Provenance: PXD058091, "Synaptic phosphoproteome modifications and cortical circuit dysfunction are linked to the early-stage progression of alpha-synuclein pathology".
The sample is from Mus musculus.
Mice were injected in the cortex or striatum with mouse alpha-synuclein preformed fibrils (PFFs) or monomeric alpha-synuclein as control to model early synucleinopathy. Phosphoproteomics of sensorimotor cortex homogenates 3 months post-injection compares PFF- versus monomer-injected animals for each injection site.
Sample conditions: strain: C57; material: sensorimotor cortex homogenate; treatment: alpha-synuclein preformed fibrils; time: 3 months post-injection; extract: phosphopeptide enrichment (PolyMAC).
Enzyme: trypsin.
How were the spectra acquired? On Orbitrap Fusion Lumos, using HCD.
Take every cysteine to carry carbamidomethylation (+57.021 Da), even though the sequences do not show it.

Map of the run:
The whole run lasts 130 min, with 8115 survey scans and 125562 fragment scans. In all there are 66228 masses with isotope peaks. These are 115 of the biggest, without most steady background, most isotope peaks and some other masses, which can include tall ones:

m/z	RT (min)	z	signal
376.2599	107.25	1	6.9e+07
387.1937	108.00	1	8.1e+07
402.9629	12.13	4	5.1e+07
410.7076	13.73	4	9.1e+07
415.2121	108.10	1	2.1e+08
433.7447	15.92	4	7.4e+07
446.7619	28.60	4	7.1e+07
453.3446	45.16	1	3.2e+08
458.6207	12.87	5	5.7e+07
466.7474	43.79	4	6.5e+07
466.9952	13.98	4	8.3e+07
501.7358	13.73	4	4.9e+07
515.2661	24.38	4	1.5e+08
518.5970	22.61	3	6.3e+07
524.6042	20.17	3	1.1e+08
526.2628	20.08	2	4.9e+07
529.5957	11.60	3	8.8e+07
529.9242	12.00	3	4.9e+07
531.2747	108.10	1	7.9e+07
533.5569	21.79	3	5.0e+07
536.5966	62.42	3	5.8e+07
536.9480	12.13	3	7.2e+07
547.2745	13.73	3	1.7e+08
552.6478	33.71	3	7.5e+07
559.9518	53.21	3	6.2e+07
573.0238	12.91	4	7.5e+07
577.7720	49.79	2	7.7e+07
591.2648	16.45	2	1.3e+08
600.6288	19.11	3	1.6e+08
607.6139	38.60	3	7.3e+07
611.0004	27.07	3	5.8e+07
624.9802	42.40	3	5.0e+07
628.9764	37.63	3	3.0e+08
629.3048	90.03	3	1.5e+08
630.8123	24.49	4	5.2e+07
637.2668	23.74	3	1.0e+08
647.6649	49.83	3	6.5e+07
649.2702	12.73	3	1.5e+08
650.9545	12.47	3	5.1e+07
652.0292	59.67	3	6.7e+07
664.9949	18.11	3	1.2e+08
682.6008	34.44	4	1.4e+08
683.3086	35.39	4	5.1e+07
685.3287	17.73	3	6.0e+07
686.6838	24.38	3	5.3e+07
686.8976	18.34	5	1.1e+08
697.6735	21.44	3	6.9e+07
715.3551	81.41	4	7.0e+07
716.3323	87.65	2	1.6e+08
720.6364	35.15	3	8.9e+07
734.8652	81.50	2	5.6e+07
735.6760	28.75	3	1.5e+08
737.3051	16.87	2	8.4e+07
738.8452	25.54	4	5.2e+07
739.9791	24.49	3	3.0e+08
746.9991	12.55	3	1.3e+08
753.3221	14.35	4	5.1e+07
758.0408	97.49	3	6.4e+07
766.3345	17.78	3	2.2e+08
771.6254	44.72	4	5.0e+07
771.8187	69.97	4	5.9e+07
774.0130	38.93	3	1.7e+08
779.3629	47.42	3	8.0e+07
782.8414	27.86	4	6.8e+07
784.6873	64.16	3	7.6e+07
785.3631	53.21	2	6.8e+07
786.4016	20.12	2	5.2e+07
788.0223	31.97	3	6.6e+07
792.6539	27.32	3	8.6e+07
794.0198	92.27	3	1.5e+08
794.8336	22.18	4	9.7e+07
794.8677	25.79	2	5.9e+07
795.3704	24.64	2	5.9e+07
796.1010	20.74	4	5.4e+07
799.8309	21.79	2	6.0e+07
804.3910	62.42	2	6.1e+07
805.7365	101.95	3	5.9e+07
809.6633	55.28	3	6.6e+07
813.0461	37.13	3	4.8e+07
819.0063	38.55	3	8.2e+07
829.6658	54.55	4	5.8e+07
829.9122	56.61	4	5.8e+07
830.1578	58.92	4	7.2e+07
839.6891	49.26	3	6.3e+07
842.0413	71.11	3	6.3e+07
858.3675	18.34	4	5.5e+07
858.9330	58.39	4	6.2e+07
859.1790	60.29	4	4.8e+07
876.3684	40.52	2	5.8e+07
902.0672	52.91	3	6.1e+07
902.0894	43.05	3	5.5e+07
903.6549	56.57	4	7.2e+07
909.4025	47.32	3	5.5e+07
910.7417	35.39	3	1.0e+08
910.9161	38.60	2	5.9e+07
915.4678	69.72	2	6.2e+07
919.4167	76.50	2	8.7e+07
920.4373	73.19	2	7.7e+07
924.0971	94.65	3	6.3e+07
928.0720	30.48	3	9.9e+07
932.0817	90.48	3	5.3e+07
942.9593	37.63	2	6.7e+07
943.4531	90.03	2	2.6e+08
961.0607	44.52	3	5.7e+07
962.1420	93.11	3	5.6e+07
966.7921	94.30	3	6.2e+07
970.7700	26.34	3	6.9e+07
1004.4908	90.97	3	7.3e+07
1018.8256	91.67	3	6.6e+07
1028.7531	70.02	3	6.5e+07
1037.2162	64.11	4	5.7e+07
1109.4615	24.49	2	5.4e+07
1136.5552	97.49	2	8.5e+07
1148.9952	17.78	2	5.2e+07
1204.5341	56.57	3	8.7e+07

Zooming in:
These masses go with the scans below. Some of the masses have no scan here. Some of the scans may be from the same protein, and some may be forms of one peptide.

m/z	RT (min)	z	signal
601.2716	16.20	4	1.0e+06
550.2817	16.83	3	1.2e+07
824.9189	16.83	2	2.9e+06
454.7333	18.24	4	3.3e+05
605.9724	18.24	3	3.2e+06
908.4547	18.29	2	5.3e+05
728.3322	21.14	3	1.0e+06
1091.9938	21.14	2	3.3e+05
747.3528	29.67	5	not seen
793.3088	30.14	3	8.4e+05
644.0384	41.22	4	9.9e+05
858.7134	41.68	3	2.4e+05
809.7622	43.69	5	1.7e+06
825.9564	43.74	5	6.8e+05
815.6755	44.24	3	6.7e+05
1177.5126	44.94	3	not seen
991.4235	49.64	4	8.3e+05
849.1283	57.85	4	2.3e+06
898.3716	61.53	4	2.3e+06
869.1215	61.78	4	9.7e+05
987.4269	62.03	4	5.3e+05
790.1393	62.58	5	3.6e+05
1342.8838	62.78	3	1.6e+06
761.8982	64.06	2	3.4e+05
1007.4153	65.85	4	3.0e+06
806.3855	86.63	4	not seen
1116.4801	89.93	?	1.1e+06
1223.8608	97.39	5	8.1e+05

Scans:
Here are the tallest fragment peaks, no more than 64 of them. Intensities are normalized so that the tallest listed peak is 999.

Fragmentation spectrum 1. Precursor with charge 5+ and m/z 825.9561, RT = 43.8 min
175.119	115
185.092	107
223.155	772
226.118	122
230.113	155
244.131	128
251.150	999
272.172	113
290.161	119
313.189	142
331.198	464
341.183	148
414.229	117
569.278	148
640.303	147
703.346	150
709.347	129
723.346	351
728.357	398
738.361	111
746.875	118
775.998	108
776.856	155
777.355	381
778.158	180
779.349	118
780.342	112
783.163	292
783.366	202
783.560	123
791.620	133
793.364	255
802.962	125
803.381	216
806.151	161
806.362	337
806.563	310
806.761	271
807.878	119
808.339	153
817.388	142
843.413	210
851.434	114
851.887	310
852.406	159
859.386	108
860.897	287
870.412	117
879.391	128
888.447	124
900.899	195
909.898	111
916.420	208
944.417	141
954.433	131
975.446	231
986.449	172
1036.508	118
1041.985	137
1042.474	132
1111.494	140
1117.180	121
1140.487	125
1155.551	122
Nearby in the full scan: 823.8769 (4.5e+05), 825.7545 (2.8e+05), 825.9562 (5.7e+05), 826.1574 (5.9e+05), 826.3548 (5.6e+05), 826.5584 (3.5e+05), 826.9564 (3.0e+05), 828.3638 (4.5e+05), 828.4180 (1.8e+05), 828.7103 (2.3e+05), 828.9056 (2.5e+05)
Match: HLTQQDTRPAEQS(+79.97)LDMDDKDYSEADGLSERTT(+79.97)PSK picked at isotope +1 0.20; alternatively HLTQQDTRPAEQSLDMDDKDY(+79.97)SEADGLSERTT(+79.97)PSK picked at isotope +1 0.05
The doubt is over which residue is modified.
Source protein: Band 4.1-like protein 1 (Epb41l1, Q9Z2H5), if the peptide is right
Fragment annotation (best match): 223.155 (a2), 251.150 (b2), 313.189 (y3-18), 331.198 (y3), 569.278 (y10-18^2+), 703.346 (b12^2+), 723.346 (b6), 779.349 (y14^2+), 806.151 (precursor-98^5+), 900.899 (b15^2+), 1155.551 (y10)

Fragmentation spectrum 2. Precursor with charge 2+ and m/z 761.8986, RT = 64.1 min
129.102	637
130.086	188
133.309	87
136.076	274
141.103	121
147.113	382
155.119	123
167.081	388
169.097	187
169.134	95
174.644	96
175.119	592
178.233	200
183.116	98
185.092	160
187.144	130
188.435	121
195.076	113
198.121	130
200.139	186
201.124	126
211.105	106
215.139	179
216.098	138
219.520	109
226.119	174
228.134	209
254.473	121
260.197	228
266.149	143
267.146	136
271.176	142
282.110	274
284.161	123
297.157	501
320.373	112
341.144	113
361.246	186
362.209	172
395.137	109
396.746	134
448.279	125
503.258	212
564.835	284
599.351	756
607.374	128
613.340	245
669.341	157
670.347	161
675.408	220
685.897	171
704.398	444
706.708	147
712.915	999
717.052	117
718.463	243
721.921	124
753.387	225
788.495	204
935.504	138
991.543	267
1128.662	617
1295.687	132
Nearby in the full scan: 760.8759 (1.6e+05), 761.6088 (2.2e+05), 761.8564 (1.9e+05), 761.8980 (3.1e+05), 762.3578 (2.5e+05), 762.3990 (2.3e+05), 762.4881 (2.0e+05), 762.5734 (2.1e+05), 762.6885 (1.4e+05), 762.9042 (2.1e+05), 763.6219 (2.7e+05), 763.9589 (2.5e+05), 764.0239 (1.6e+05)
Match: NLS(+79.97)PDKINLSTLK 0.99
Source protein: Bridge-like lipid transfer protein family member 3B (Bltp3b, A2RSJ4)
Fragment annotation: 129.102 (y1-18), 130.086 (y1-17), 147.113 (y1), 200.139 (a2), 211.105 (b2-17), 228.134 (b2), 260.197 (y2), 297.157 (b3-98), 361.246 (y3), 395.137 (b3), 448.279 (y4), 564.835 (y10^2+), 599.351 (y11-98^2+), 675.408 (y6), 712.915 (precursor-98^2+), 753.387 (precursor-17^2+), 788.495 (y7), 1128.662 (y10)

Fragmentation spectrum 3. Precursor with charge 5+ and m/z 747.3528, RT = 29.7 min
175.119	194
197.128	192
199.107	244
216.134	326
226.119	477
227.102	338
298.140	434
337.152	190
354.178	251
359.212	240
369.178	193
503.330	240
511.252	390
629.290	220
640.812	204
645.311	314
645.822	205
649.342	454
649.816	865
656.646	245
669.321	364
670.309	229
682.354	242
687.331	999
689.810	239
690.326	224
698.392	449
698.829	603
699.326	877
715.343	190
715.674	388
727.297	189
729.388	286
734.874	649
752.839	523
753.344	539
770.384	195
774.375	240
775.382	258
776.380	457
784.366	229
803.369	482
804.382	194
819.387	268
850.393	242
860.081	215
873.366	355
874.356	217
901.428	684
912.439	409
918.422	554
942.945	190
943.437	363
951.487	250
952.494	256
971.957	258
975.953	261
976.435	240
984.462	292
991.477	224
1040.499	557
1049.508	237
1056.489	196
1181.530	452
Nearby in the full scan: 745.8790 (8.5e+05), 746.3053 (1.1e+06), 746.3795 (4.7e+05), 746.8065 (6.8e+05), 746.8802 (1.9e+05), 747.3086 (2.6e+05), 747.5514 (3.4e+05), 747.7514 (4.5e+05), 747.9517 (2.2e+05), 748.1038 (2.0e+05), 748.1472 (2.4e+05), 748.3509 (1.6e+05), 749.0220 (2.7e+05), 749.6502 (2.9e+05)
Match: KAQEETPQQPEAAAAVTT(+79.97)PVTPAGHSHPETNSNEK 0.85
Source protein: Band 4.1-like protein 1 (Epb41l1, Q9Z2H5)
Fragment annotation: 226.119 (int PAG), 298.140 (int PEA), 354.178 (int PQQ), 369.178 (int PEAA), 511.252 (int PEAAAA), 669.321 (b12^2+), 670.309 (b6-17), 687.331 (b6), 752.839 (y14^2+), 753.344 (y14^2+ 13C), 803.369 (y15^2+), 901.428 (y17^2+), 912.439 (b8), 918.422 (y8), 942.945 (y18-98^2+), 1040.499 (b9)

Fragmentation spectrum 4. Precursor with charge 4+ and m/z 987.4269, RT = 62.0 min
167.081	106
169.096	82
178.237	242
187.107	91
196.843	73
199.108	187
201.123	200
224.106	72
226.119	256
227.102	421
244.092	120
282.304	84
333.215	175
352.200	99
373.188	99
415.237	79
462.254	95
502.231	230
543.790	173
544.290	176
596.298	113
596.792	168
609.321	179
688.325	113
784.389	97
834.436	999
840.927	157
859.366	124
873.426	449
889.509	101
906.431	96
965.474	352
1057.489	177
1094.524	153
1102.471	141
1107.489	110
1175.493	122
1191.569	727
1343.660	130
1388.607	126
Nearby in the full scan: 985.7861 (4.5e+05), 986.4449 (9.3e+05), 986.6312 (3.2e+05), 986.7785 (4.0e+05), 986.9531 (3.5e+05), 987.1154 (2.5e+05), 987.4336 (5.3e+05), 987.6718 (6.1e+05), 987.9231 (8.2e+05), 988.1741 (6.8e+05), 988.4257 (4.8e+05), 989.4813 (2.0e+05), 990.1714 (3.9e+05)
Match: DLKGPSSQEDESGGLEDS(+79.97)PDRGACSTPEMPQFESVK 0.30; alternatively DLKGPSSQEDESGGLEDSPDRGACST(+79.97)PEMPQFESVK 0.10; alternatively DLKGPSSQEDES(+79.97)GGLEDSPDRGACSTPEMPQFESVK 0.05; alternatively DLKGPSSQEDESGGLEDSPDRGACS(+79.97)TPEMPQFESVK 0.05
The doubt is over which residue is modified.
Source protein: Band 4.1-like protein 1 (Epb41l1, Q9Z2H5), if the peptide is right
Fragment annotation (best match): 169.096 (int SV-18), 187.107 (int SV), 199.108 (b4-17^2+), 201.123 (a2), 226.119 (int PQ), 227.102 (int PE), 333.215 (y3), 373.188 (int PQF), 462.254 (y4), 502.231 (int PQFE), 596.298 (y10^2+), 609.321 (y5), 834.436 (y7), 965.474 (y8), 1057.489 (b10), 1094.524 (y9), 1191.569 (y10)

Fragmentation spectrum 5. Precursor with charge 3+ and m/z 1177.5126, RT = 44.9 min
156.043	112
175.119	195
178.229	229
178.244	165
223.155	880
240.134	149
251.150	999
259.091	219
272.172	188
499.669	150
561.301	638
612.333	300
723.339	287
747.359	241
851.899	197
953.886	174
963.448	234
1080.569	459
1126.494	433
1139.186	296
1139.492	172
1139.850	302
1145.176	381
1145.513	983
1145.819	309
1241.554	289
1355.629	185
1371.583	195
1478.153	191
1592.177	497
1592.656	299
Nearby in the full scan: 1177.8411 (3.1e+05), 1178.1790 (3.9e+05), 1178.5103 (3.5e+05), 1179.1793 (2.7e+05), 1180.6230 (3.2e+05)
Match: HLTQQDTRPAEQS(+79.97)LDMDDKDYSEADGLSER 0.50; alternatively HLTQQDT(+79.97)RPAEQSLDMDDKDYSEADGLSER 0.35
The doubt is over which residue is modified.
Source protein: Band 4.1-like protein 1 (Epb41l1, Q9Z2H5)
Fragment annotation (best match): 175.119 (y1), 223.155 (a2), 251.150 (b2), 561.301 (y5), 723.339 (b6), 747.359 (y7), 851.899 (b15-98^2+), 963.448 (y9), 1126.494 (y10), 1145.513 (b19^2+)

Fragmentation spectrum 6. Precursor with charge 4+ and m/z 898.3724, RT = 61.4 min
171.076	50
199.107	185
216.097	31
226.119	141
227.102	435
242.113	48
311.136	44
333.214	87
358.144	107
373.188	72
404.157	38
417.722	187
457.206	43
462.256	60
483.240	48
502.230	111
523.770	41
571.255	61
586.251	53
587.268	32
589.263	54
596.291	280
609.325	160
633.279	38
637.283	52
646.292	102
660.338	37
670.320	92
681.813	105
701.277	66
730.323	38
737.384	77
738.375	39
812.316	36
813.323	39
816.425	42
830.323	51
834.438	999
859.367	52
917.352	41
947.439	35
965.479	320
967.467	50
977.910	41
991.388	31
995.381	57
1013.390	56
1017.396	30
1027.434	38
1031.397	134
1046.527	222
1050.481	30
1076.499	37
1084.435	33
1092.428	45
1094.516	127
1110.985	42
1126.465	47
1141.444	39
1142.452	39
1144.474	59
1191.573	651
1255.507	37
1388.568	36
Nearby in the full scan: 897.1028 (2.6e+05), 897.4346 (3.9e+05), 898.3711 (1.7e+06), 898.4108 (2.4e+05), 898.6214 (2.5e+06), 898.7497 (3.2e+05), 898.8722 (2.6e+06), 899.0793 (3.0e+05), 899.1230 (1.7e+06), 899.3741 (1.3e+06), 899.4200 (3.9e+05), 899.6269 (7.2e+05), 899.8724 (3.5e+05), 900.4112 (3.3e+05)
Match: GPSSQEDESGGLEDS(+79.97)PDRGACSTPEMPQFESVK 0.75; alternatively GPSSQEDESGGLEDSPDRGACS(+79.97)TPEMPQFESVK 0.10; alternatively GPSSQEDESGGLEDSPDRGACST(+79.97)PEMPQFESVK 0.10
The doubt is over which residue is modified.
Source protein: Band 4.1-like protein 1 (Epb41l1, Q9Z2H5)
Fragment annotation (best match): 199.107 (int TP), 216.097 (int SQ), 226.119 (int PQ), 227.102 (int PE), 242.113 (b3), 311.136 (b4-18), 333.214 (y3), 358.144 (int PEM), 373.188 (int PQF), 417.722 (y7^2+), 457.206 (b5), 462.256 (y4), 483.240 (y8^2+), 502.230 (int PQFE), 586.251 (b6), 589.263 (int PQFES), 596.291 (y10^2+), 609.325 (y5), 681.813 (y12-17^2+), 701.277 (b7), 730.323 (int PEMPQF), 737.384 (y6), 812.316 (b8-18), 816.425 (y7-18), 830.323 (b8), 834.438 (y7), 917.352 (b9), 965.479 (y8), 1013.390 (b11-18), 1017.396 (b20-18^2+), 1031.397 (b11), 1076.499 (y9-18), 1094.516 (y9), 1126.465 (b12-18), 1144.474 (b12), 1191.573 (y10), 1255.507 (b13-18)

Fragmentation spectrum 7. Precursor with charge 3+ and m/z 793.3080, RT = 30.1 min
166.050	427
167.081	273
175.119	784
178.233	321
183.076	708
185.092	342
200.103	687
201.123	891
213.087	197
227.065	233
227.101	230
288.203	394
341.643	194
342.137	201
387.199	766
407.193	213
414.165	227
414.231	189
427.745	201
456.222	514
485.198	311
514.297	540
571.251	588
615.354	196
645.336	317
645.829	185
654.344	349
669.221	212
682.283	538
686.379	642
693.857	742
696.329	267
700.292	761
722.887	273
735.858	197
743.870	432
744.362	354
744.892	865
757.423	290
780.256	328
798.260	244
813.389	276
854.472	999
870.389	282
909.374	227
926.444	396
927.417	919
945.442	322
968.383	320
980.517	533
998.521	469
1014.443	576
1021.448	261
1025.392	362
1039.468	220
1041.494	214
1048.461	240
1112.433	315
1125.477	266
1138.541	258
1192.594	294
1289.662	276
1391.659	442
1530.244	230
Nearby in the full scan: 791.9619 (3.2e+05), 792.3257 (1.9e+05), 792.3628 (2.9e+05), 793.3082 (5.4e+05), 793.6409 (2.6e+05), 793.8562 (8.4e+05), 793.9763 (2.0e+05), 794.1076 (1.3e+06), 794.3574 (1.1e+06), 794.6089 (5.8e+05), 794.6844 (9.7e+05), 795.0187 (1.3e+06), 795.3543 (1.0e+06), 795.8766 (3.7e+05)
Match: DLKGPSS(+79.97)QEDESGGLEDS(+79.97)PDR 0.55; alternatively DLKGPS(+79.97)SQEDESGGLEDS(+79.97)PDR 0.45
The doubt is over which residue is modified.
Source protein: Band 4.1-like protein 1 (Epb41l1, Q9Z2H5)
Fragment annotation (best match): 175.119 (y1), 201.123 (a2), 387.199 (y3), 407.193 (y7-98^2+), 414.231 (b4), 456.222 (y4-98), 571.251 (y5-98), 669.221 (y5), 700.292 (y6-98), 780.256 (y6-18), 798.260 (y6), 813.389 (y7-98), 870.389 (y8-98), 927.417 (y9-98), 968.383 (y8), 1014.443 (y10-98), 1025.392 (y9), 1039.468 (b10-98), 1112.433 (y10)

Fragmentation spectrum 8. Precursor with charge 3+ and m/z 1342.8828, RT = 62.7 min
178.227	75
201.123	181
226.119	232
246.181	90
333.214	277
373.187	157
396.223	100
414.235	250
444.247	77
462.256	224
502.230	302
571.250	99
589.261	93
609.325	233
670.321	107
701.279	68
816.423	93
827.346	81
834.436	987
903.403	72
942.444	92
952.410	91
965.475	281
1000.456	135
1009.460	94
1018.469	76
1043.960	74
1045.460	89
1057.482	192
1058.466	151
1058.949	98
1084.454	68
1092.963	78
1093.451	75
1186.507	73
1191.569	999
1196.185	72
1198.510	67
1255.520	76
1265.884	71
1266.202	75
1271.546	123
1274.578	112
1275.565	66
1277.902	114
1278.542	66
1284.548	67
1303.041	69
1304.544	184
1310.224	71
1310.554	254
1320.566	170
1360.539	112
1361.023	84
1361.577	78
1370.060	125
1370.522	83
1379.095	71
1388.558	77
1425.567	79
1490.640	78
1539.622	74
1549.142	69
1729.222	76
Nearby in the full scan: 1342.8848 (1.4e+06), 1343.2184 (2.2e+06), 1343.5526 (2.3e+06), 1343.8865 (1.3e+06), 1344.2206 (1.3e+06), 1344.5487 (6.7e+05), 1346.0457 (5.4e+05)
Match: DLKGPSSQEDESGGLEDS(+79.97)PDRGACST(+79.97)PEMPQFESVK 0.55; alternatively DLKGPSSQEDESGGLEDS(+79.97)PDRGACS(+79.97)TPEMPQFESVK 0.30
The doubt is over which residue is modified.
Source protein: Band 4.1-like protein 1 (Epb41l1, Q9Z2H5)
Fragment annotation (best match): 201.123 (a2), 226.119 (int PQ), 246.181 (y2), 333.214 (y3), 373.187 (int PQF), 396.223 (b4-18), 414.235 (b4), 444.247 (y4-18), 462.256 (y4), 502.230 (int PQFE), 589.261 (int PQFES), 609.325 (y5), 816.423 (y7-18), 834.436 (y7), 942.444 (b9), 952.410 (y16^2+), 965.475 (y8), 1009.460 (y18-98^2+), 1057.482 (b10), 1092.963 (y19-98^2+), 1191.569 (y10), 1271.546 (y22-98^2+), 1304.544 (y35^3+), 1310.224 (precursor-98^3+), 1310.554 (precursor-98^3+ 13C)

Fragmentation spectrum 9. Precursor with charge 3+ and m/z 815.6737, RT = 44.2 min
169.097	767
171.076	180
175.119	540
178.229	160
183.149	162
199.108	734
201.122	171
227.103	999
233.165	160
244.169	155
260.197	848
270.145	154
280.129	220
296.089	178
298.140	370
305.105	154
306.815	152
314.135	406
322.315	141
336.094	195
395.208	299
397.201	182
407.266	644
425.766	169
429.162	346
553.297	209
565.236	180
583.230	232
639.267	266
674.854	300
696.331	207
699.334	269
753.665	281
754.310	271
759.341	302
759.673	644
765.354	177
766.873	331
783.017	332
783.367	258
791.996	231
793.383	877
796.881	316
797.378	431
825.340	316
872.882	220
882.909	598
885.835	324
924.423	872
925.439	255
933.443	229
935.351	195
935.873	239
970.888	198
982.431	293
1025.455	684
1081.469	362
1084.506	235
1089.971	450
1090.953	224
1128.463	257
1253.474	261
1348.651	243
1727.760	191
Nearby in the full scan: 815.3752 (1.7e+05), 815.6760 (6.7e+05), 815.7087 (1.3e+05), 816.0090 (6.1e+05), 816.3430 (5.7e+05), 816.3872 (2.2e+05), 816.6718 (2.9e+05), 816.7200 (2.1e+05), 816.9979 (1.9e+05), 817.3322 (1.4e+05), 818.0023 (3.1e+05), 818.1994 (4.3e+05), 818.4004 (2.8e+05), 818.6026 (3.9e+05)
Match: APESDT(+79.97)GDEDQDQERDAVFLK 0.90; alternatively APES(+79.97)DTGDEDQDQERDAVFLK 0.10
The doubt is over which residue is modified.
Source protein: a variant or close relative of Band 4.1-like protein 1 (Epb41l1, Q9Z2H5)
Fragment annotation (best match): 169.097 (b2), 260.197 (y2), 270.145 (a3), 280.129 (b3-18), 298.140 (b3), 314.135 (int PES), 407.266 (y3), 429.162 (int PESD), 553.297 (y9^2+), 583.230 (b6-98), 674.854 (y11^2+), 783.017 (precursor-98^3+), 791.996 (y20^3+), 796.881 (y13^2+), 797.378 (y13^2+ 13C), 882.909 (y15^2+), 885.835 (b16-98^2+), 924.423 (y16-98^2+), 970.888 (b18-98^2+), 1025.455 (y18-98^2+), 1089.971 (y19-98^2+)

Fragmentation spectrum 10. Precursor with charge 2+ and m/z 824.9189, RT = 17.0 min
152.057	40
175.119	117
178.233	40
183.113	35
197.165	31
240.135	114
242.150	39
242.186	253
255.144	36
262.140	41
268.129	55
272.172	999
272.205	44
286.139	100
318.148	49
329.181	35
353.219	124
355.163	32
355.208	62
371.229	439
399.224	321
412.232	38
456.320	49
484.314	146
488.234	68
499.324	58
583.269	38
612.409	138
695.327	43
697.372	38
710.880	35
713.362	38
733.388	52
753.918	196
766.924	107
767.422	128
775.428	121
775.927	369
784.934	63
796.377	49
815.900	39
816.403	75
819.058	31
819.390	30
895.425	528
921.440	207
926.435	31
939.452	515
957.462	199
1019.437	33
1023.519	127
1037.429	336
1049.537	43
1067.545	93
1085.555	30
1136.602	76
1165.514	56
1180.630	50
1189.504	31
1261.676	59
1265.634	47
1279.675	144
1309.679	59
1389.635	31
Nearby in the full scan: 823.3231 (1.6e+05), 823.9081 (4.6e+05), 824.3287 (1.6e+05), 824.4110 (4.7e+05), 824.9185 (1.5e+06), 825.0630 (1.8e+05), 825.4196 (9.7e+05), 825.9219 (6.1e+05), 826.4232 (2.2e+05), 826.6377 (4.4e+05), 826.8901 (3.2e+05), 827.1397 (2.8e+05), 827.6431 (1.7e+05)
Match: IKELKPEQETT(+79.97)PR 0.98
Source protein: Band 4.1-like protein 1 (Epb41l1, Q9Z2H5)
Fragment annotation: 175.119 (y1), 242.186 (b2), 255.144 (y2-17), 272.172 (y2), 353.219 (b3-18), 355.163 (int PEQ), 355.208 (y3-98), 371.229 (b3), 456.320 (a4), 484.314 (b4), 499.324 (int KELK), 583.269 (y9^2+), 612.409 (b5), 695.327 (y11-18^2+), 713.362 (y6-98), 775.927 (precursor-98^2+), 816.403 (precursor-17^2+), 939.452 (y8-98), 1037.429 (y8), 1067.545 (y9-98), 1180.630 (y10-98), 1309.679 (y11-98), 1389.635 (y11-18)

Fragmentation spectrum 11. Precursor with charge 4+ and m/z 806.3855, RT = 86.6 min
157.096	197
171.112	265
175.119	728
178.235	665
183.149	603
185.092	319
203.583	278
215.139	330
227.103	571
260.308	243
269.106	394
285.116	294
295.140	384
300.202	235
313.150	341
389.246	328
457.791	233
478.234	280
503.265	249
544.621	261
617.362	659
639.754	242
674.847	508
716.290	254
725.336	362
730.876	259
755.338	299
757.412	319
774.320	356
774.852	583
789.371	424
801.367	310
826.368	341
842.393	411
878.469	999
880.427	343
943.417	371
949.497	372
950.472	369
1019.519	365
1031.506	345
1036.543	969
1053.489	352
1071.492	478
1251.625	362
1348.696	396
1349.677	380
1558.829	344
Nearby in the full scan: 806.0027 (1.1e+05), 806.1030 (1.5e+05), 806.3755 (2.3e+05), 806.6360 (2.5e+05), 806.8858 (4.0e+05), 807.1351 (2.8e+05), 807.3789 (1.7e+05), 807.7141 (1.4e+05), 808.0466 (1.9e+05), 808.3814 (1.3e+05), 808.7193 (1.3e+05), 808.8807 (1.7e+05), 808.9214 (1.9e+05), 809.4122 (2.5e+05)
Match: MHSSVTQATQTS(+79.97)PEVPLPSQSANFLDITR 0.85
Source protein: Bridge-like lipid transfer protein family member 3B (Bltp3b, A2RSJ4)
Fragment annotation: 157.096 (int PS-28), 175.119 (y1), 185.092 (int PS), 215.139 (int IT), 227.103 (int PE), 269.106 (b2), 295.140 (int PSQ-18), 313.150 (int PSQ), 389.246 (y3), 617.362 (y5), 674.847 (y12^2+), 774.320 (b14-18^2+), 842.393 (b8), 878.469 (y7), 943.417 (b9), 949.497 (y8), 1019.519 (y9-17), 1036.543 (y9), 1053.489 (b10-18), 1071.492 (b10), 1251.625 (y11), 1348.696 (y12), 1558.829 (y14)

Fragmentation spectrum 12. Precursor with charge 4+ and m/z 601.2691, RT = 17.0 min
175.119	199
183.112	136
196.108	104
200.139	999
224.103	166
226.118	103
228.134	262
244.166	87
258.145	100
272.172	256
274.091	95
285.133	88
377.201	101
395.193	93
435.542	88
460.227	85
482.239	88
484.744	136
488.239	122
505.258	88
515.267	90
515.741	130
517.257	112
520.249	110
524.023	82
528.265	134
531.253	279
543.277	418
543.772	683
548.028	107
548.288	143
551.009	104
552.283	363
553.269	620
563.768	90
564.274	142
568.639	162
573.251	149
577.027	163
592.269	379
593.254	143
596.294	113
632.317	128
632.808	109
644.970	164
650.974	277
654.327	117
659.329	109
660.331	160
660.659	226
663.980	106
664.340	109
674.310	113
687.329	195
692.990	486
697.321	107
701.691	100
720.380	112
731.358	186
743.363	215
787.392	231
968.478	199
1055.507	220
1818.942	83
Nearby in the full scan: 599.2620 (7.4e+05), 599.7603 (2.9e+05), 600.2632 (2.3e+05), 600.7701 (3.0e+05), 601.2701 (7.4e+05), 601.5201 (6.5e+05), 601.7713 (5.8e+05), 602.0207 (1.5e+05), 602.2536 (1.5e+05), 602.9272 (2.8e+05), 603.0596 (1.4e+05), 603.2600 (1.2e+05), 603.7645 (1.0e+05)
Match: NLGS(+79.97)PPKS(+79.97)PTHASPQHTQTEK 0.98
Source protein: Bridge-like lipid transfer protein family member 3B (Bltp3b, A2RSJ4)
Fragment annotation: 200.139 (a2), 228.134 (b2), 258.145 (y2-18), 377.201 (y3), 484.744 (y8^2+), 488.239 (y4-17), 505.258 (y4), 528.265 (y9^2+), 548.288 (b6-98), 563.768 (y10^2+), 632.317 (y11^2+), 650.974 (y17^3+), 674.310 (y12-17^2+), 731.358 (y13^2+), 743.363 (y6), 968.478 (y8), 1055.507 (y9)

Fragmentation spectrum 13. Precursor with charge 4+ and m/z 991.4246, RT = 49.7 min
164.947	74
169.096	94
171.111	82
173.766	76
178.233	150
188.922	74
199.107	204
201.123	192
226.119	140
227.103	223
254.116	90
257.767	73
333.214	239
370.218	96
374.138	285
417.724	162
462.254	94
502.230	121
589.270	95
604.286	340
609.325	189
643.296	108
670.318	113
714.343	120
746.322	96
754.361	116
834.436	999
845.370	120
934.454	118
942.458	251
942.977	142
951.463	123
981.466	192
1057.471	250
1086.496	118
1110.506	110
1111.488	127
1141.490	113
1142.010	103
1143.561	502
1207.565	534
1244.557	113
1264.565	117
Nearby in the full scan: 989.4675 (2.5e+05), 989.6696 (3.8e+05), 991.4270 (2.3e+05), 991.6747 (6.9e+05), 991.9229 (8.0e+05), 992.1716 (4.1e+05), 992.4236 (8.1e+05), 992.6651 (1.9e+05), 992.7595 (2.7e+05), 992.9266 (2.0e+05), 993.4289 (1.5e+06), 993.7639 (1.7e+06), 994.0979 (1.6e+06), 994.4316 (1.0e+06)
Match: DLKGPSSQEDESGGLEDS(+79.97)PDRGACSTPEM(+15.99)PQFESVK 0.55; alternatively DLKGPSSQEDES(+79.97)GGLEDSPDRGACSTPEM(+15.99)PQFESVK 0.15; alternatively DLKGPSSQEDESGGLEDSPDRGACST(+79.97)PEM(+15.99)PQFESVK 0.10; alternatively DLKGPSSQEDESGGLEDSPDRGACS(+79.97)TPEM(+15.99)PQFESVK 0.10
The doubt is over which residue is modified.
Source protein: Band 4.1-like protein 1 (Epb41l1, Q9Z2H5)
Fragment annotation (best match): 171.111 (int GL), 199.107 (b4-17^2+), 201.123 (a2), 226.119 (int PQ), 227.103 (int PE), 333.214 (y3), 374.138 (int PEM(+15.99)), 417.724 (y7^2+), 462.254 (y4), 502.230 (int PQFE), 604.286 (y10^2+), 609.325 (y5), 746.322 (int PEM(+15.99)PQF), 834.436 (y7), 942.458 (b9), 981.466 (y8), 1057.471 (b10), 1110.506 (y9), 1143.561 (y10-64), 1207.565 (y10)

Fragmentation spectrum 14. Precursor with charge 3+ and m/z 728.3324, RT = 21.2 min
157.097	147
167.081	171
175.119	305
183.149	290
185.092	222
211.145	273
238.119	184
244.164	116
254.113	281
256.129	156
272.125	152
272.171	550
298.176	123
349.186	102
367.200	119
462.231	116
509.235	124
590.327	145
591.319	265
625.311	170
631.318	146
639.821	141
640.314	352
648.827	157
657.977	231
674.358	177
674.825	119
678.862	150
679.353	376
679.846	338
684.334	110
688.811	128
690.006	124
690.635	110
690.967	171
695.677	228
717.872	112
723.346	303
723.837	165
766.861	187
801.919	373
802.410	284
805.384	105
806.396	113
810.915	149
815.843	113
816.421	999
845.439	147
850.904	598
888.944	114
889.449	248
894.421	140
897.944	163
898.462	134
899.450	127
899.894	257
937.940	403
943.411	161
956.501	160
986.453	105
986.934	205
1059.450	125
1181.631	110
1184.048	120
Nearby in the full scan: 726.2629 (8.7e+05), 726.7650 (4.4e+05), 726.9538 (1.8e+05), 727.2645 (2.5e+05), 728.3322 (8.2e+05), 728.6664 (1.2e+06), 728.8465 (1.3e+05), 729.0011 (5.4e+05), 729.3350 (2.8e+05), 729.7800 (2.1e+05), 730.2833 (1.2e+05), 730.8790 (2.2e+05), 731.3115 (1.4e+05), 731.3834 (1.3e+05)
Match: LPSSPASPS(+79.97)PKGT(+79.97)PEKASER 0.99
Source protein: Band 4.1-like protein 1 (Epb41l1, Q9Z2H5)
Fragment annotation: 157.097 (int PS-28), 167.081 (int PS-18), 175.119 (y1), 183.149 (a2), 185.092 (int PS), 211.145 (b2), 238.119 (int SPA-18), 254.113 (int PSS-18), 256.129 (int SPA), 272.125 (int PSS), 298.176 (b3), 367.200 (b4-18), 462.231 (y4), 590.327 (y5), 591.319 (y11-98^2+), 640.314 (y11^2+), 674.825 (y12-98^2+), 690.635 (y19^3+), 690.967 (y19^3+ 13C), 695.677 (precursor-98^3+), 723.346 (y13-98^2+), 766.861 (y14-98^2+), 806.396 (b9-98), 815.843 (y14^2+), 816.421 (y7), 850.904 (y16-98^2+), 894.421 (y17-98^2+), 899.450 (y8-98), 899.894 (y16^2+), 937.940 (y18-98^2+), 943.411 (y17^2+), 986.453 (y19-98^2+), 986.934 (y18^2+), 1181.631 (y11-98)

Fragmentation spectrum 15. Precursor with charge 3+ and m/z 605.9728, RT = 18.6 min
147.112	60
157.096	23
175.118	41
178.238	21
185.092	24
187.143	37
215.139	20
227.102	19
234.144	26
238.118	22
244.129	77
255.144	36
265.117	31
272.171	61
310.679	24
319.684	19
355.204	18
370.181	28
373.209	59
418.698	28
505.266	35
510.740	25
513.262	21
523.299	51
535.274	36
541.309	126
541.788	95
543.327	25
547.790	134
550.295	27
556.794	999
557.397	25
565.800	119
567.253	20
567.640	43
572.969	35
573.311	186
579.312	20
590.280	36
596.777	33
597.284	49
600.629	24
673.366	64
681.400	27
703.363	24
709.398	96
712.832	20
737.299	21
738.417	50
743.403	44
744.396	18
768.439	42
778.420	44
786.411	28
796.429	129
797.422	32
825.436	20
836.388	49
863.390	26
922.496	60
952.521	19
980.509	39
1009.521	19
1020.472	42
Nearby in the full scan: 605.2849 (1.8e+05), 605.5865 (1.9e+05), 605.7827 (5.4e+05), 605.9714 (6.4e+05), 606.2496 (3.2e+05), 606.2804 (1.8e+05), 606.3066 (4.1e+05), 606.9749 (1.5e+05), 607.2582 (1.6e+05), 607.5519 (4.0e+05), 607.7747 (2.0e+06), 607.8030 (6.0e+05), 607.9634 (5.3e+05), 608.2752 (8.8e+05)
Match: RLPSSPASPSPKGT(+79.97)PEK 0.99
Source protein: Band 4.1-like protein 1 (Epb41l1, Q9Z2H5)
Fragment annotation: 147.112 (y1), 175.118 (b3-18^2+), 310.679 (b6-18^2+), 319.684 (b6^2+), 355.204 (b7^2+), 373.209 (y3), 418.698 (y7^2+), 505.266 (y10-98^2+), 510.740 (y9^2+), 513.262 (y5-98), 523.299 (b5-18), 541.309 (b5), 573.311 (precursor-98^3+), 673.366 (b14-98^2+), 681.400 (a7), 709.398 (b7), 738.417 (y7-98), 768.439 (a8), 778.420 (b8-18), 786.411 (b16-98^2+), 796.429 (b8), 825.436 (y8-98), 836.388 (y7), 922.496 (y9-98), 952.521 (a10), 980.509 (b10), 1009.521 (y10-98), 1020.472 (y9)

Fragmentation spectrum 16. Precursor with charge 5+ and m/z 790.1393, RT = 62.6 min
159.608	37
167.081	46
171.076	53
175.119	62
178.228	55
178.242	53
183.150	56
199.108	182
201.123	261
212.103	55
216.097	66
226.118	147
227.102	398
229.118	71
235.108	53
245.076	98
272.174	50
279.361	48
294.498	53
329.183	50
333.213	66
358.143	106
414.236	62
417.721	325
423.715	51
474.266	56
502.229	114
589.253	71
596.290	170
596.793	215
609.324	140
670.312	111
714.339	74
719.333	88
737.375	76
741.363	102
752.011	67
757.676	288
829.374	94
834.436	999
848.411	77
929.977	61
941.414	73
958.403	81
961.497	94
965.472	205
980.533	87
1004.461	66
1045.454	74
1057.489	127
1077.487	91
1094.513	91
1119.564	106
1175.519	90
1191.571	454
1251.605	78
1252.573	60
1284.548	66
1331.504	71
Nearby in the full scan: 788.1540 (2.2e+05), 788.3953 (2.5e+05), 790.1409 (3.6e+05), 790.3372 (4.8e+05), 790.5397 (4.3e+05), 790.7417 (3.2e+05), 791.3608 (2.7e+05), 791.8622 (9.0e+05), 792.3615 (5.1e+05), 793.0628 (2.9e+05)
Match: DLKGPSSQEDESGGLEDS(+79.97)PDRGACSTPEMPQFESVK 0.50; alternatively DLKGPSSQEDES(+79.97)GGLEDSPDRGACSTPEMPQFESVK 0.15; alternatively DLKGPSSQEDESGGLEDSPDRGACST(+79.97)PEMPQFESVK 0.10; alternatively DLKGPSSQEDESGGLEDSPDRGACS(+79.97)TPEMPQFESVK 0.10
The doubt is over which residue is modified.
Source protein: Band 4.1-like protein 1 (Epb41l1, Q9Z2H5)
Fragment annotation (best match): 199.108 (b4-17^2+), 201.123 (a2), 216.097 (int SQ), 226.118 (int PQ), 227.102 (int PE), 229.118 (b2), 245.076 (int ED), 333.213 (y3), 358.143 (int PEM), 414.236 (b4), 417.721 (y7^2+), 502.229 (int PQFE), 596.290 (y10^2+), 596.793 (y10^2+ 13C), 609.324 (y5), 834.436 (y7), 965.472 (y8), 1077.487 (y9-17), 1094.513 (y9), 1191.571 (y10)

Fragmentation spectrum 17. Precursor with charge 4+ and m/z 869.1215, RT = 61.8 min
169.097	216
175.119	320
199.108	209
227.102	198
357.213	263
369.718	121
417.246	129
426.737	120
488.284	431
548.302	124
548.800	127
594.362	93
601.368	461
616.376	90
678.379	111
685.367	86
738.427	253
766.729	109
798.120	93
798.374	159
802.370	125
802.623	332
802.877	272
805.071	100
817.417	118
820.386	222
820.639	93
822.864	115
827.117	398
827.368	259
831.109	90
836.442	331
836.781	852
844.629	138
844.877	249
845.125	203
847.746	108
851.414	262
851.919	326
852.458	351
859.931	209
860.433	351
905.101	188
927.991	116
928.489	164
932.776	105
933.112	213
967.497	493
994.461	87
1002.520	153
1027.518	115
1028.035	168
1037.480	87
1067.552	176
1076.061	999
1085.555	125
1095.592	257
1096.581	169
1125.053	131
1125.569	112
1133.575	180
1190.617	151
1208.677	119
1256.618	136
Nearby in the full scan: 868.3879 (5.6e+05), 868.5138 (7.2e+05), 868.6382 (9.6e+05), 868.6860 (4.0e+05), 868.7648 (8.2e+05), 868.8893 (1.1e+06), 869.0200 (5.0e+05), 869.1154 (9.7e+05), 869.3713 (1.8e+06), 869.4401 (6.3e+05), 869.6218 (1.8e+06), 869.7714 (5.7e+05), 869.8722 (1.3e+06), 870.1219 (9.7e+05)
Match: APES(+79.97)DT(+79.97)GDEDQDQERDAVFLKDNHLAIER 0.99
Source protein: a variant or close relative of Band 4.1-like protein 1 (Epb41l1, Q9Z2H5)
Fragment annotation: 169.097 (b2), 175.119 (y1), 357.213 (int LKD), 369.718 (y6^2+), 417.246 (y3), 426.737 (y7^2+), 488.284 (y4), 548.302 (y9^2+), 548.800 (y9^2+ 13C), 601.368 (y5), 678.379 (y11^2+), 685.367 (y17^3+), 738.427 (y6), 844.629 (precursor-98^4+), 844.877 (precursor-98^4+ 13C), 845.125 (precursor-98^4+ 13C2), 847.746 (y21^3+), 852.458 (y7), 905.101 (y23^3+), 967.497 (y8), 1076.061 (y18-18^2+), 1095.592 (y9), 1208.677 (y10)

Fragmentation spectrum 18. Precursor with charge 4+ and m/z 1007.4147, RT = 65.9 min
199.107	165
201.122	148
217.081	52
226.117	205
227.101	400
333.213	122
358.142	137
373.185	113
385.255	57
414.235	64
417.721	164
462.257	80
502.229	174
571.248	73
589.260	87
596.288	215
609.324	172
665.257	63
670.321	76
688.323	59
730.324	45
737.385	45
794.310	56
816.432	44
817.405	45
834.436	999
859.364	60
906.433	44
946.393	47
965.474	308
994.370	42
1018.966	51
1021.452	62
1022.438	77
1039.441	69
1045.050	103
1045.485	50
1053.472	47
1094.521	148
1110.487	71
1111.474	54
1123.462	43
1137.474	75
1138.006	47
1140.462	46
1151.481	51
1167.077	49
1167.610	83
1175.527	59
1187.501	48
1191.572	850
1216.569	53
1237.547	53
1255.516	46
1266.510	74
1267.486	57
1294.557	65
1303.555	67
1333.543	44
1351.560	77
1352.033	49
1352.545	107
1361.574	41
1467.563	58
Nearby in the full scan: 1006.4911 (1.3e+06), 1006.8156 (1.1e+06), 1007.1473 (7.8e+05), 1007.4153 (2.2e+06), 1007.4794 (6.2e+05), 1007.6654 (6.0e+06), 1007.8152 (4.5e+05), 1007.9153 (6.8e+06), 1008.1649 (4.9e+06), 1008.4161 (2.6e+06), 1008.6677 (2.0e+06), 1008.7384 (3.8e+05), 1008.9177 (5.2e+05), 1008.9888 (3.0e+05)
Match: DLKGPS(+79.97)SQEDESGGLEDS(+79.97)PDRGACSTPEMPQFESVK 0.25; alternatively DLKGPSS(+79.97)QEDESGGLEDS(+79.97)PDRGACSTPEMPQFESVK 0.20; alternatively DLKGPSSQEDES(+79.97)GGLEDS(+79.97)PDRGACSTPEMPQFESVK 0.10; alternatively DLKGPS(+79.97)SQEDESGGLEDSPDRGACST(+79.97)PEMPQFESVK 0.05
The doubt is over which residue is modified.
Source protein: Band 4.1-like protein 1 (Epb41l1, Q9Z2H5), if the peptide is right
Fragment annotation (best match): 199.107 (b4-17^2+), 201.122 (a2), 217.081 (int ES), 226.117 (int PQ), 227.101 (int PE), 333.213 (y3), 358.142 (int PEM), 373.185 (int PQF), 414.235 (b4), 417.721 (y7^2+), 462.257 (y4), 502.229 (int PQFE), 589.260 (int PQFES), 596.288 (y10^2+), 609.324 (y5), 730.324 (int PEMPQF), 737.385 (y6), 816.432 (y7-18), 817.405 (y7-17), 834.436 (y7), 965.474 (y8), 1094.521 (y9), 1110.487 (y20-98^2+), 1191.572 (y10), 1467.563 (b14)

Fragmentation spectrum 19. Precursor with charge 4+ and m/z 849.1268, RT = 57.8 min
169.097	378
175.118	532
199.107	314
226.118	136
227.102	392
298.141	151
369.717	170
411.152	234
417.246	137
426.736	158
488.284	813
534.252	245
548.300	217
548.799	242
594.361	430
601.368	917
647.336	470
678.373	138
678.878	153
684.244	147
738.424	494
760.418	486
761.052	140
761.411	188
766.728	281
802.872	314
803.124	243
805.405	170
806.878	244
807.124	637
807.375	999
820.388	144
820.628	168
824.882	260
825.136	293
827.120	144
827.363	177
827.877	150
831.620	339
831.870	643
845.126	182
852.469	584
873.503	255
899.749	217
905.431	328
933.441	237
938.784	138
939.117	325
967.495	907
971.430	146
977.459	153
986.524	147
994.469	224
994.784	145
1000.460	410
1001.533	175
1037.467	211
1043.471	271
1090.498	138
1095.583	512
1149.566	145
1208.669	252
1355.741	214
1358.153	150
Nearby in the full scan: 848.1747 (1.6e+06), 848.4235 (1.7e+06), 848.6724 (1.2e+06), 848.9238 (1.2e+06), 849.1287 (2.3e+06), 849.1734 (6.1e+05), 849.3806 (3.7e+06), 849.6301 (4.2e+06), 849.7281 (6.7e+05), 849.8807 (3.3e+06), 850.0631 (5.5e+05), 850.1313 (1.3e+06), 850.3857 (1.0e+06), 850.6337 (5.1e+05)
Relative to scan 17, this peptide measures about 79.98 Da lighter. Shared peaks include that scan's y6^2+, y7, y7^2+, y8, y9, y9^2+, y10 and y11^2+.
Match: APES(+79.97)DTGDEDQDQERDAVFLKDNHLAIER 0.55; alternatively APESDT(+79.97)GDEDQDQERDAVFLKDNHLAIER 0.35
The doubt is over which residue is modified.
Source protein: a variant or close relative of Band 4.1-like protein 1 (Epb41l1, Q9Z2H5)
Fragment annotation (best match): 169.097 (b2), 175.118 (y1), 298.141 (b3), 369.717 (y6^2+), 417.246 (y3), 426.736 (y7^2+), 488.284 (y4), 548.300 (y9^2+), 548.799 (y9^2+ 13C), 601.368 (y5), 678.373 (y11^2+), 678.878 (y11^2+ 13C), 738.424 (y6), 852.469 (y7), 938.784 (y24^3+), 939.117 (y24^3+ 13C), 967.495 (y8), 1095.583 (y9), 1208.669 (y10), 1355.741 (y11)

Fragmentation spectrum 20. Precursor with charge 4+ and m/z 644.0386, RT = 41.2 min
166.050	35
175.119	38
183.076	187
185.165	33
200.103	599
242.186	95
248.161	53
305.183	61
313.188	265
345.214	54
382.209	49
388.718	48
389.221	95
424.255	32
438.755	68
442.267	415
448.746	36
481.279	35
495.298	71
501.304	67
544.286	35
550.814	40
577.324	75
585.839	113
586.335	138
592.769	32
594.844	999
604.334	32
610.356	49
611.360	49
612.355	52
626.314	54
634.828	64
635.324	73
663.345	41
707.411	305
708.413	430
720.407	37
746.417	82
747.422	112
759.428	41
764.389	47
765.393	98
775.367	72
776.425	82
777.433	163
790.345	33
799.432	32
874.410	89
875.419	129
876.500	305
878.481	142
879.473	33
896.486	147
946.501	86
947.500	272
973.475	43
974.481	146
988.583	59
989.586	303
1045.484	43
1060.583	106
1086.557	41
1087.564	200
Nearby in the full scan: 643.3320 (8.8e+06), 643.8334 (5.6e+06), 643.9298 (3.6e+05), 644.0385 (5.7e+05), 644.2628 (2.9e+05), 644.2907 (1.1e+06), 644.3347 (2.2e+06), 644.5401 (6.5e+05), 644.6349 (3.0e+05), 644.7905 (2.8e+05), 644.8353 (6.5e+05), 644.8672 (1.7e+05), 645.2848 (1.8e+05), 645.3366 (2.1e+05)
Match: DGSTRLS(+79.97)LDDDGNHNPPSNPVTGK 0.40; alternatively DGS(+79.97)TRLSLDDDGNHNPPSNPVTGK 0.10; alternatively DGST(+79.97)RLSLDDDGNHNPPSNPVTGK 0.05
The doubt is over which residue is modified.
Source protein: Bridge-like lipid transfer protein family member 3B (Bltp3b, A2RSJ4), if the peptide is right
Fragment annotation (best match): 305.183 (y3), 448.746 (y9^2+), 501.304 (y5), 790.345 (b15-98^2+), 799.432 (y8), 878.481 (y9-18), 896.486 (y9)

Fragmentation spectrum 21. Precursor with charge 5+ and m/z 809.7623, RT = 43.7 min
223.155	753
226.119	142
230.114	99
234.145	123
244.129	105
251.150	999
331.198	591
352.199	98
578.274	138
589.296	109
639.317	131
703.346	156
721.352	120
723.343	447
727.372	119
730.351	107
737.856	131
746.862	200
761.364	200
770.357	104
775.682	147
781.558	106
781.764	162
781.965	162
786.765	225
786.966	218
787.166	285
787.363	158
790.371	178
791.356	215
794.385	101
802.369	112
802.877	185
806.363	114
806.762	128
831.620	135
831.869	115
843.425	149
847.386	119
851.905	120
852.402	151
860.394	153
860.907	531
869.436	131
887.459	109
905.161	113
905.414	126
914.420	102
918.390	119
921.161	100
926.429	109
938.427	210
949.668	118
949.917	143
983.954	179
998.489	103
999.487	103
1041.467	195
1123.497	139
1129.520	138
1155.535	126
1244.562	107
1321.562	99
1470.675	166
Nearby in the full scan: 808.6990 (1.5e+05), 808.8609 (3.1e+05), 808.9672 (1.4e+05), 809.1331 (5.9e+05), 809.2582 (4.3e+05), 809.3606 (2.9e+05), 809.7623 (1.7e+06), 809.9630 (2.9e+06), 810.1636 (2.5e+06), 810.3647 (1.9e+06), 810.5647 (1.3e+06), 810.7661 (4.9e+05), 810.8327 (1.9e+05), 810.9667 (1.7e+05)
Match: HLTQQDTRPAEQSLDMDDKDYSEADGLSERTT(+79.97)PSK 0.60; alternatively HLTQQDTRPAEQSLDMDDKDYSEADGLS(+79.97)ERTTPSK 0.20; alternatively HLTQQDTRPAEQSLDMDDKDYSEADGLSERT(+79.97)TPSK 0.20
The doubt is over which residue is modified.
Source protein: Band 4.1-like protein 1 (Epb41l1, Q9Z2H5)
Fragment annotation (best match): 223.155 (a2), 230.114 (int TQ), 234.145 (y2), 244.129 (int DK), 251.150 (b2), 331.198 (y3), 352.199 (b3), 578.274 (y10^2+), 639.317 (b11^2+), 703.346 (b12^2+), 723.343 (b6), 730.351 (y14-98^2+), 737.856 (b13-18^2+), 746.862 (b13^2+), 775.682 (b20^3+), 806.363 (precursor-17^5+), 851.905 (b15-18^2+), 852.402 (b15-17^2+), 887.459 (y8-98), 918.390 (y16^2+), 926.429 (b16^2+), 983.954 (b17^2+), 1041.467 (b18^2+), 1155.535 (y10), 1244.562 (b21^2+)

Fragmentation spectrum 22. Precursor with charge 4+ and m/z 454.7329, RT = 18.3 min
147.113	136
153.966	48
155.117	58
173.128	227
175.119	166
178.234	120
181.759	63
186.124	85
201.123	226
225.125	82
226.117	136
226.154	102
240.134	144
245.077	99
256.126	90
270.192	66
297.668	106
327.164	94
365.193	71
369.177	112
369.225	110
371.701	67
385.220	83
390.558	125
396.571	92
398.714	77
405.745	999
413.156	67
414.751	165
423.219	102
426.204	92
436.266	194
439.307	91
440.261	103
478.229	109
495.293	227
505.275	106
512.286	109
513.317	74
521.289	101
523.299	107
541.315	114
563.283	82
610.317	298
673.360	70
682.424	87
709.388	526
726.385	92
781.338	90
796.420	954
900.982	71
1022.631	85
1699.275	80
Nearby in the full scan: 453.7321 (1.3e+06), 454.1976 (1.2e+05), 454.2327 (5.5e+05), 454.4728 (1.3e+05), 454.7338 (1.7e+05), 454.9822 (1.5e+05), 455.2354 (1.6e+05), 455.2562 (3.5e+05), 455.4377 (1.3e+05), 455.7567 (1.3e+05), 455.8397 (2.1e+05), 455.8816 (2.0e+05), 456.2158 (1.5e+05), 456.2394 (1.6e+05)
Match: RLPSSPASPSPKGT(+79.97)PEK 0.50; alternatively RLPSSPASPS(+79.97)PKGTPEK 0.40
The doubt is over which residue is modified.
Source protein: Band 4.1-like protein 1 (Epb41l1, Q9Z2H5)
Fragment annotation (best match): 147.113 (y1), 175.119 (b3-18^2+), 256.126 (int SPA), 270.192 (b2), 398.714 (b8^2+), 436.266 (b4-18), 505.275 (y10-98^2+), 523.299 (b5-18), 541.315 (b5), 673.360 (b14-98^2+), 709.388 (b7), 796.420 (b8)

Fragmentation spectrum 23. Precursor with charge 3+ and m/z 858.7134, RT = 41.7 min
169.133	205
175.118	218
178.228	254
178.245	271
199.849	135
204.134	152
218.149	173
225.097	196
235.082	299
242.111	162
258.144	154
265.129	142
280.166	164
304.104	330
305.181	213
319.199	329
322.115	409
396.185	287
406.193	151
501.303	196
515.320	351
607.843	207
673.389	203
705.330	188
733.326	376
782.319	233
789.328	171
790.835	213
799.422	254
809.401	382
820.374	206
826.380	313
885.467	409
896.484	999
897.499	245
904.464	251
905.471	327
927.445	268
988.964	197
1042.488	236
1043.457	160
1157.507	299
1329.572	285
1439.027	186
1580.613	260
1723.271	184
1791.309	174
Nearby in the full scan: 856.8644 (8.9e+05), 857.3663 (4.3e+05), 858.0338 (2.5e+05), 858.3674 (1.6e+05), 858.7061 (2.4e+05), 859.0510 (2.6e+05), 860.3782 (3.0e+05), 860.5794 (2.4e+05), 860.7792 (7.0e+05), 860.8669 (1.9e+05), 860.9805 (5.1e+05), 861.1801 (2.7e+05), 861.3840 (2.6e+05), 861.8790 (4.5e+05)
Match: DGS(+79.97)TRLSLDDDGNHNPPSNPVTGK picked at isotope +1 0.60; alternatively DGST(+79.97)RLSLDDDGNHN(+0.98)PPSNPVTGK 0.15; alternatively DGST(+79.97)RLSLDDDGN(+0.98)HNPPSNPVTGK 0.10
Source protein: Bridge-like lipid transfer protein family member 3B (Bltp3b, A2RSJ4), if the peptide is right
Fragment annotation (best match): 204.134 (y2), 258.144 (int VTG), 305.181 (y3), 396.185 (int NPPS), 501.303 (y5), 733.326 (b14-98^2+), 799.422 (y8), 896.484 (y9), 927.445 (b9-98), 988.964 (y19^2+), 1042.488 (b10-98), 1157.507 (b11-98)

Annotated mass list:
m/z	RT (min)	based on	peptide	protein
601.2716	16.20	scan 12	NLGS(+79.97)PPKS(+79.97)PTHASPQHTQTEK	Bltp3b
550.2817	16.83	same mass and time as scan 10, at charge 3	IKELKPEQETT(+79.97)PR	Epb41l1
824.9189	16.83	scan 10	IKELKPEQETT(+79.97)PR	Epb41l1
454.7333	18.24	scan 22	RLPSSPASPSPKGT(+79.97)PEK (site uncertain)	Epb41l1
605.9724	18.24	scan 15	RLPSSPASPSPKGT(+79.97)PEK	Epb41l1
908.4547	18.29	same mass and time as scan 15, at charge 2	RLPSSPASPSPKGT(+79.97)PEK	Epb41l1
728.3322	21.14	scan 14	LPSSPASPS(+79.97)PKGT(+79.97)PEKASER	Epb41l1
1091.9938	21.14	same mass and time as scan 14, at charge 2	LPSSPASPS(+79.97)PKGT(+79.97)PEKASER	Epb41l1
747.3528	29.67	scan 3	KAQEETPQQPEAAAAVTT(+79.97)PVTPAGHSHPETNSNEK	Epb41l1
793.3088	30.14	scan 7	DLKGPSS(+79.97)QEDESGGLEDS(+79.97)PDR (site uncertain)	Epb41l1
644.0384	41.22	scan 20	DGSTRLS(+79.97)LDDDGNHNPPSNPVTGK (only a guess)	Bltp3b, if the peptide is right
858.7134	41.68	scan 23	DGS(+79.97)TRLSLDDDGNHNPPSNPVTGK picked at isotope +1 (uncertain)	Bltp3b, if the peptide is right
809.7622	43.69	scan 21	HLTQQDTRPAEQSLDMDDKDYSEADGLSERTT(+79.97)PSK (site uncertain)	Epb41l1
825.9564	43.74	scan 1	HLTQQDTRPAEQS(+79.97)LDMDDKDYSEADGLSERTT(+79.97)PSK picked at isotope +1 (only a guess)	Epb41l1, if the peptide is right
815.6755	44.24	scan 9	APESDT(+79.97)GDEDQDQERDAVFLK (site uncertain)	a variant or close relative of Epb41l1
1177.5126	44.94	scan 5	HLTQQDTRPAEQS(+79.97)LDMDDKDYSEADGLSER (site uncertain)	Epb41l1
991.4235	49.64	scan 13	DLKGPSSQEDESGGLEDS(+79.97)PDRGACSTPEM(+15.99)PQFESVK (site uncertain)	Epb41l1
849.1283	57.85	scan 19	APES(+79.97)DTGDEDQDQERDAVFLKDNHLAIER (site uncertain)	a variant or close relative of Epb41l1
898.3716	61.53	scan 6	GPSSQEDESGGLEDS(+79.97)PDRGACSTPEMPQFESVK (site uncertain)	Epb41l1
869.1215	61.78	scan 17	APES(+79.97)DT(+79.97)GDEDQDQERDAVFLKDNHLAIER	a variant or close relative of Epb41l1
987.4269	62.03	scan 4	DLKGPSSQEDESGGLEDS(+79.97)PDRGACSTPEMPQFESVK (only a guess)	Epb41l1, if the peptide is right
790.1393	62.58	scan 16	DLKGPSSQEDESGGLEDS(+79.97)PDRGACSTPEMPQFESVK (site uncertain)	Epb41l1
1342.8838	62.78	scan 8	DLKGPSSQEDESGGLEDS(+79.97)PDRGACST(+79.97)PEMPQFESVK (site uncertain)	Epb41l1
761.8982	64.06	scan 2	NLS(+79.97)PDKINLSTLK	Bltp3b
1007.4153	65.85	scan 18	DLKGPS(+79.97)SQEDESGGLEDS(+79.97)PDRGACSTPEMPQFESVK (only a guess)	Epb41l1, if the peptide is right
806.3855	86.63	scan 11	MHSSVTQATQTS(+79.97)PEVPLPSQSANFLDITR	Bltp3b
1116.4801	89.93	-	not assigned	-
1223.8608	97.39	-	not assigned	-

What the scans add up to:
- Scans 2, 11 and 12: 3 peptides of Bridge-like lipid transfer protein family member 3B (Bltp3b, A2RSJ4). These scans cover residues 19-31, 411-431 and 1389-1417 of its 1457 residues. Scans 20 and 23 may belong here too.
- Scans 3, 5, 6, 7, 8, 9, 10, 13, 14, 15, 16, 17, 19, 21 and 22: 11 peptides of Band 4.1-like protein 1 (Epb41l1, Q9Z2H5) or of its close relatives. Scans 1, 4 and 18 may belong here too.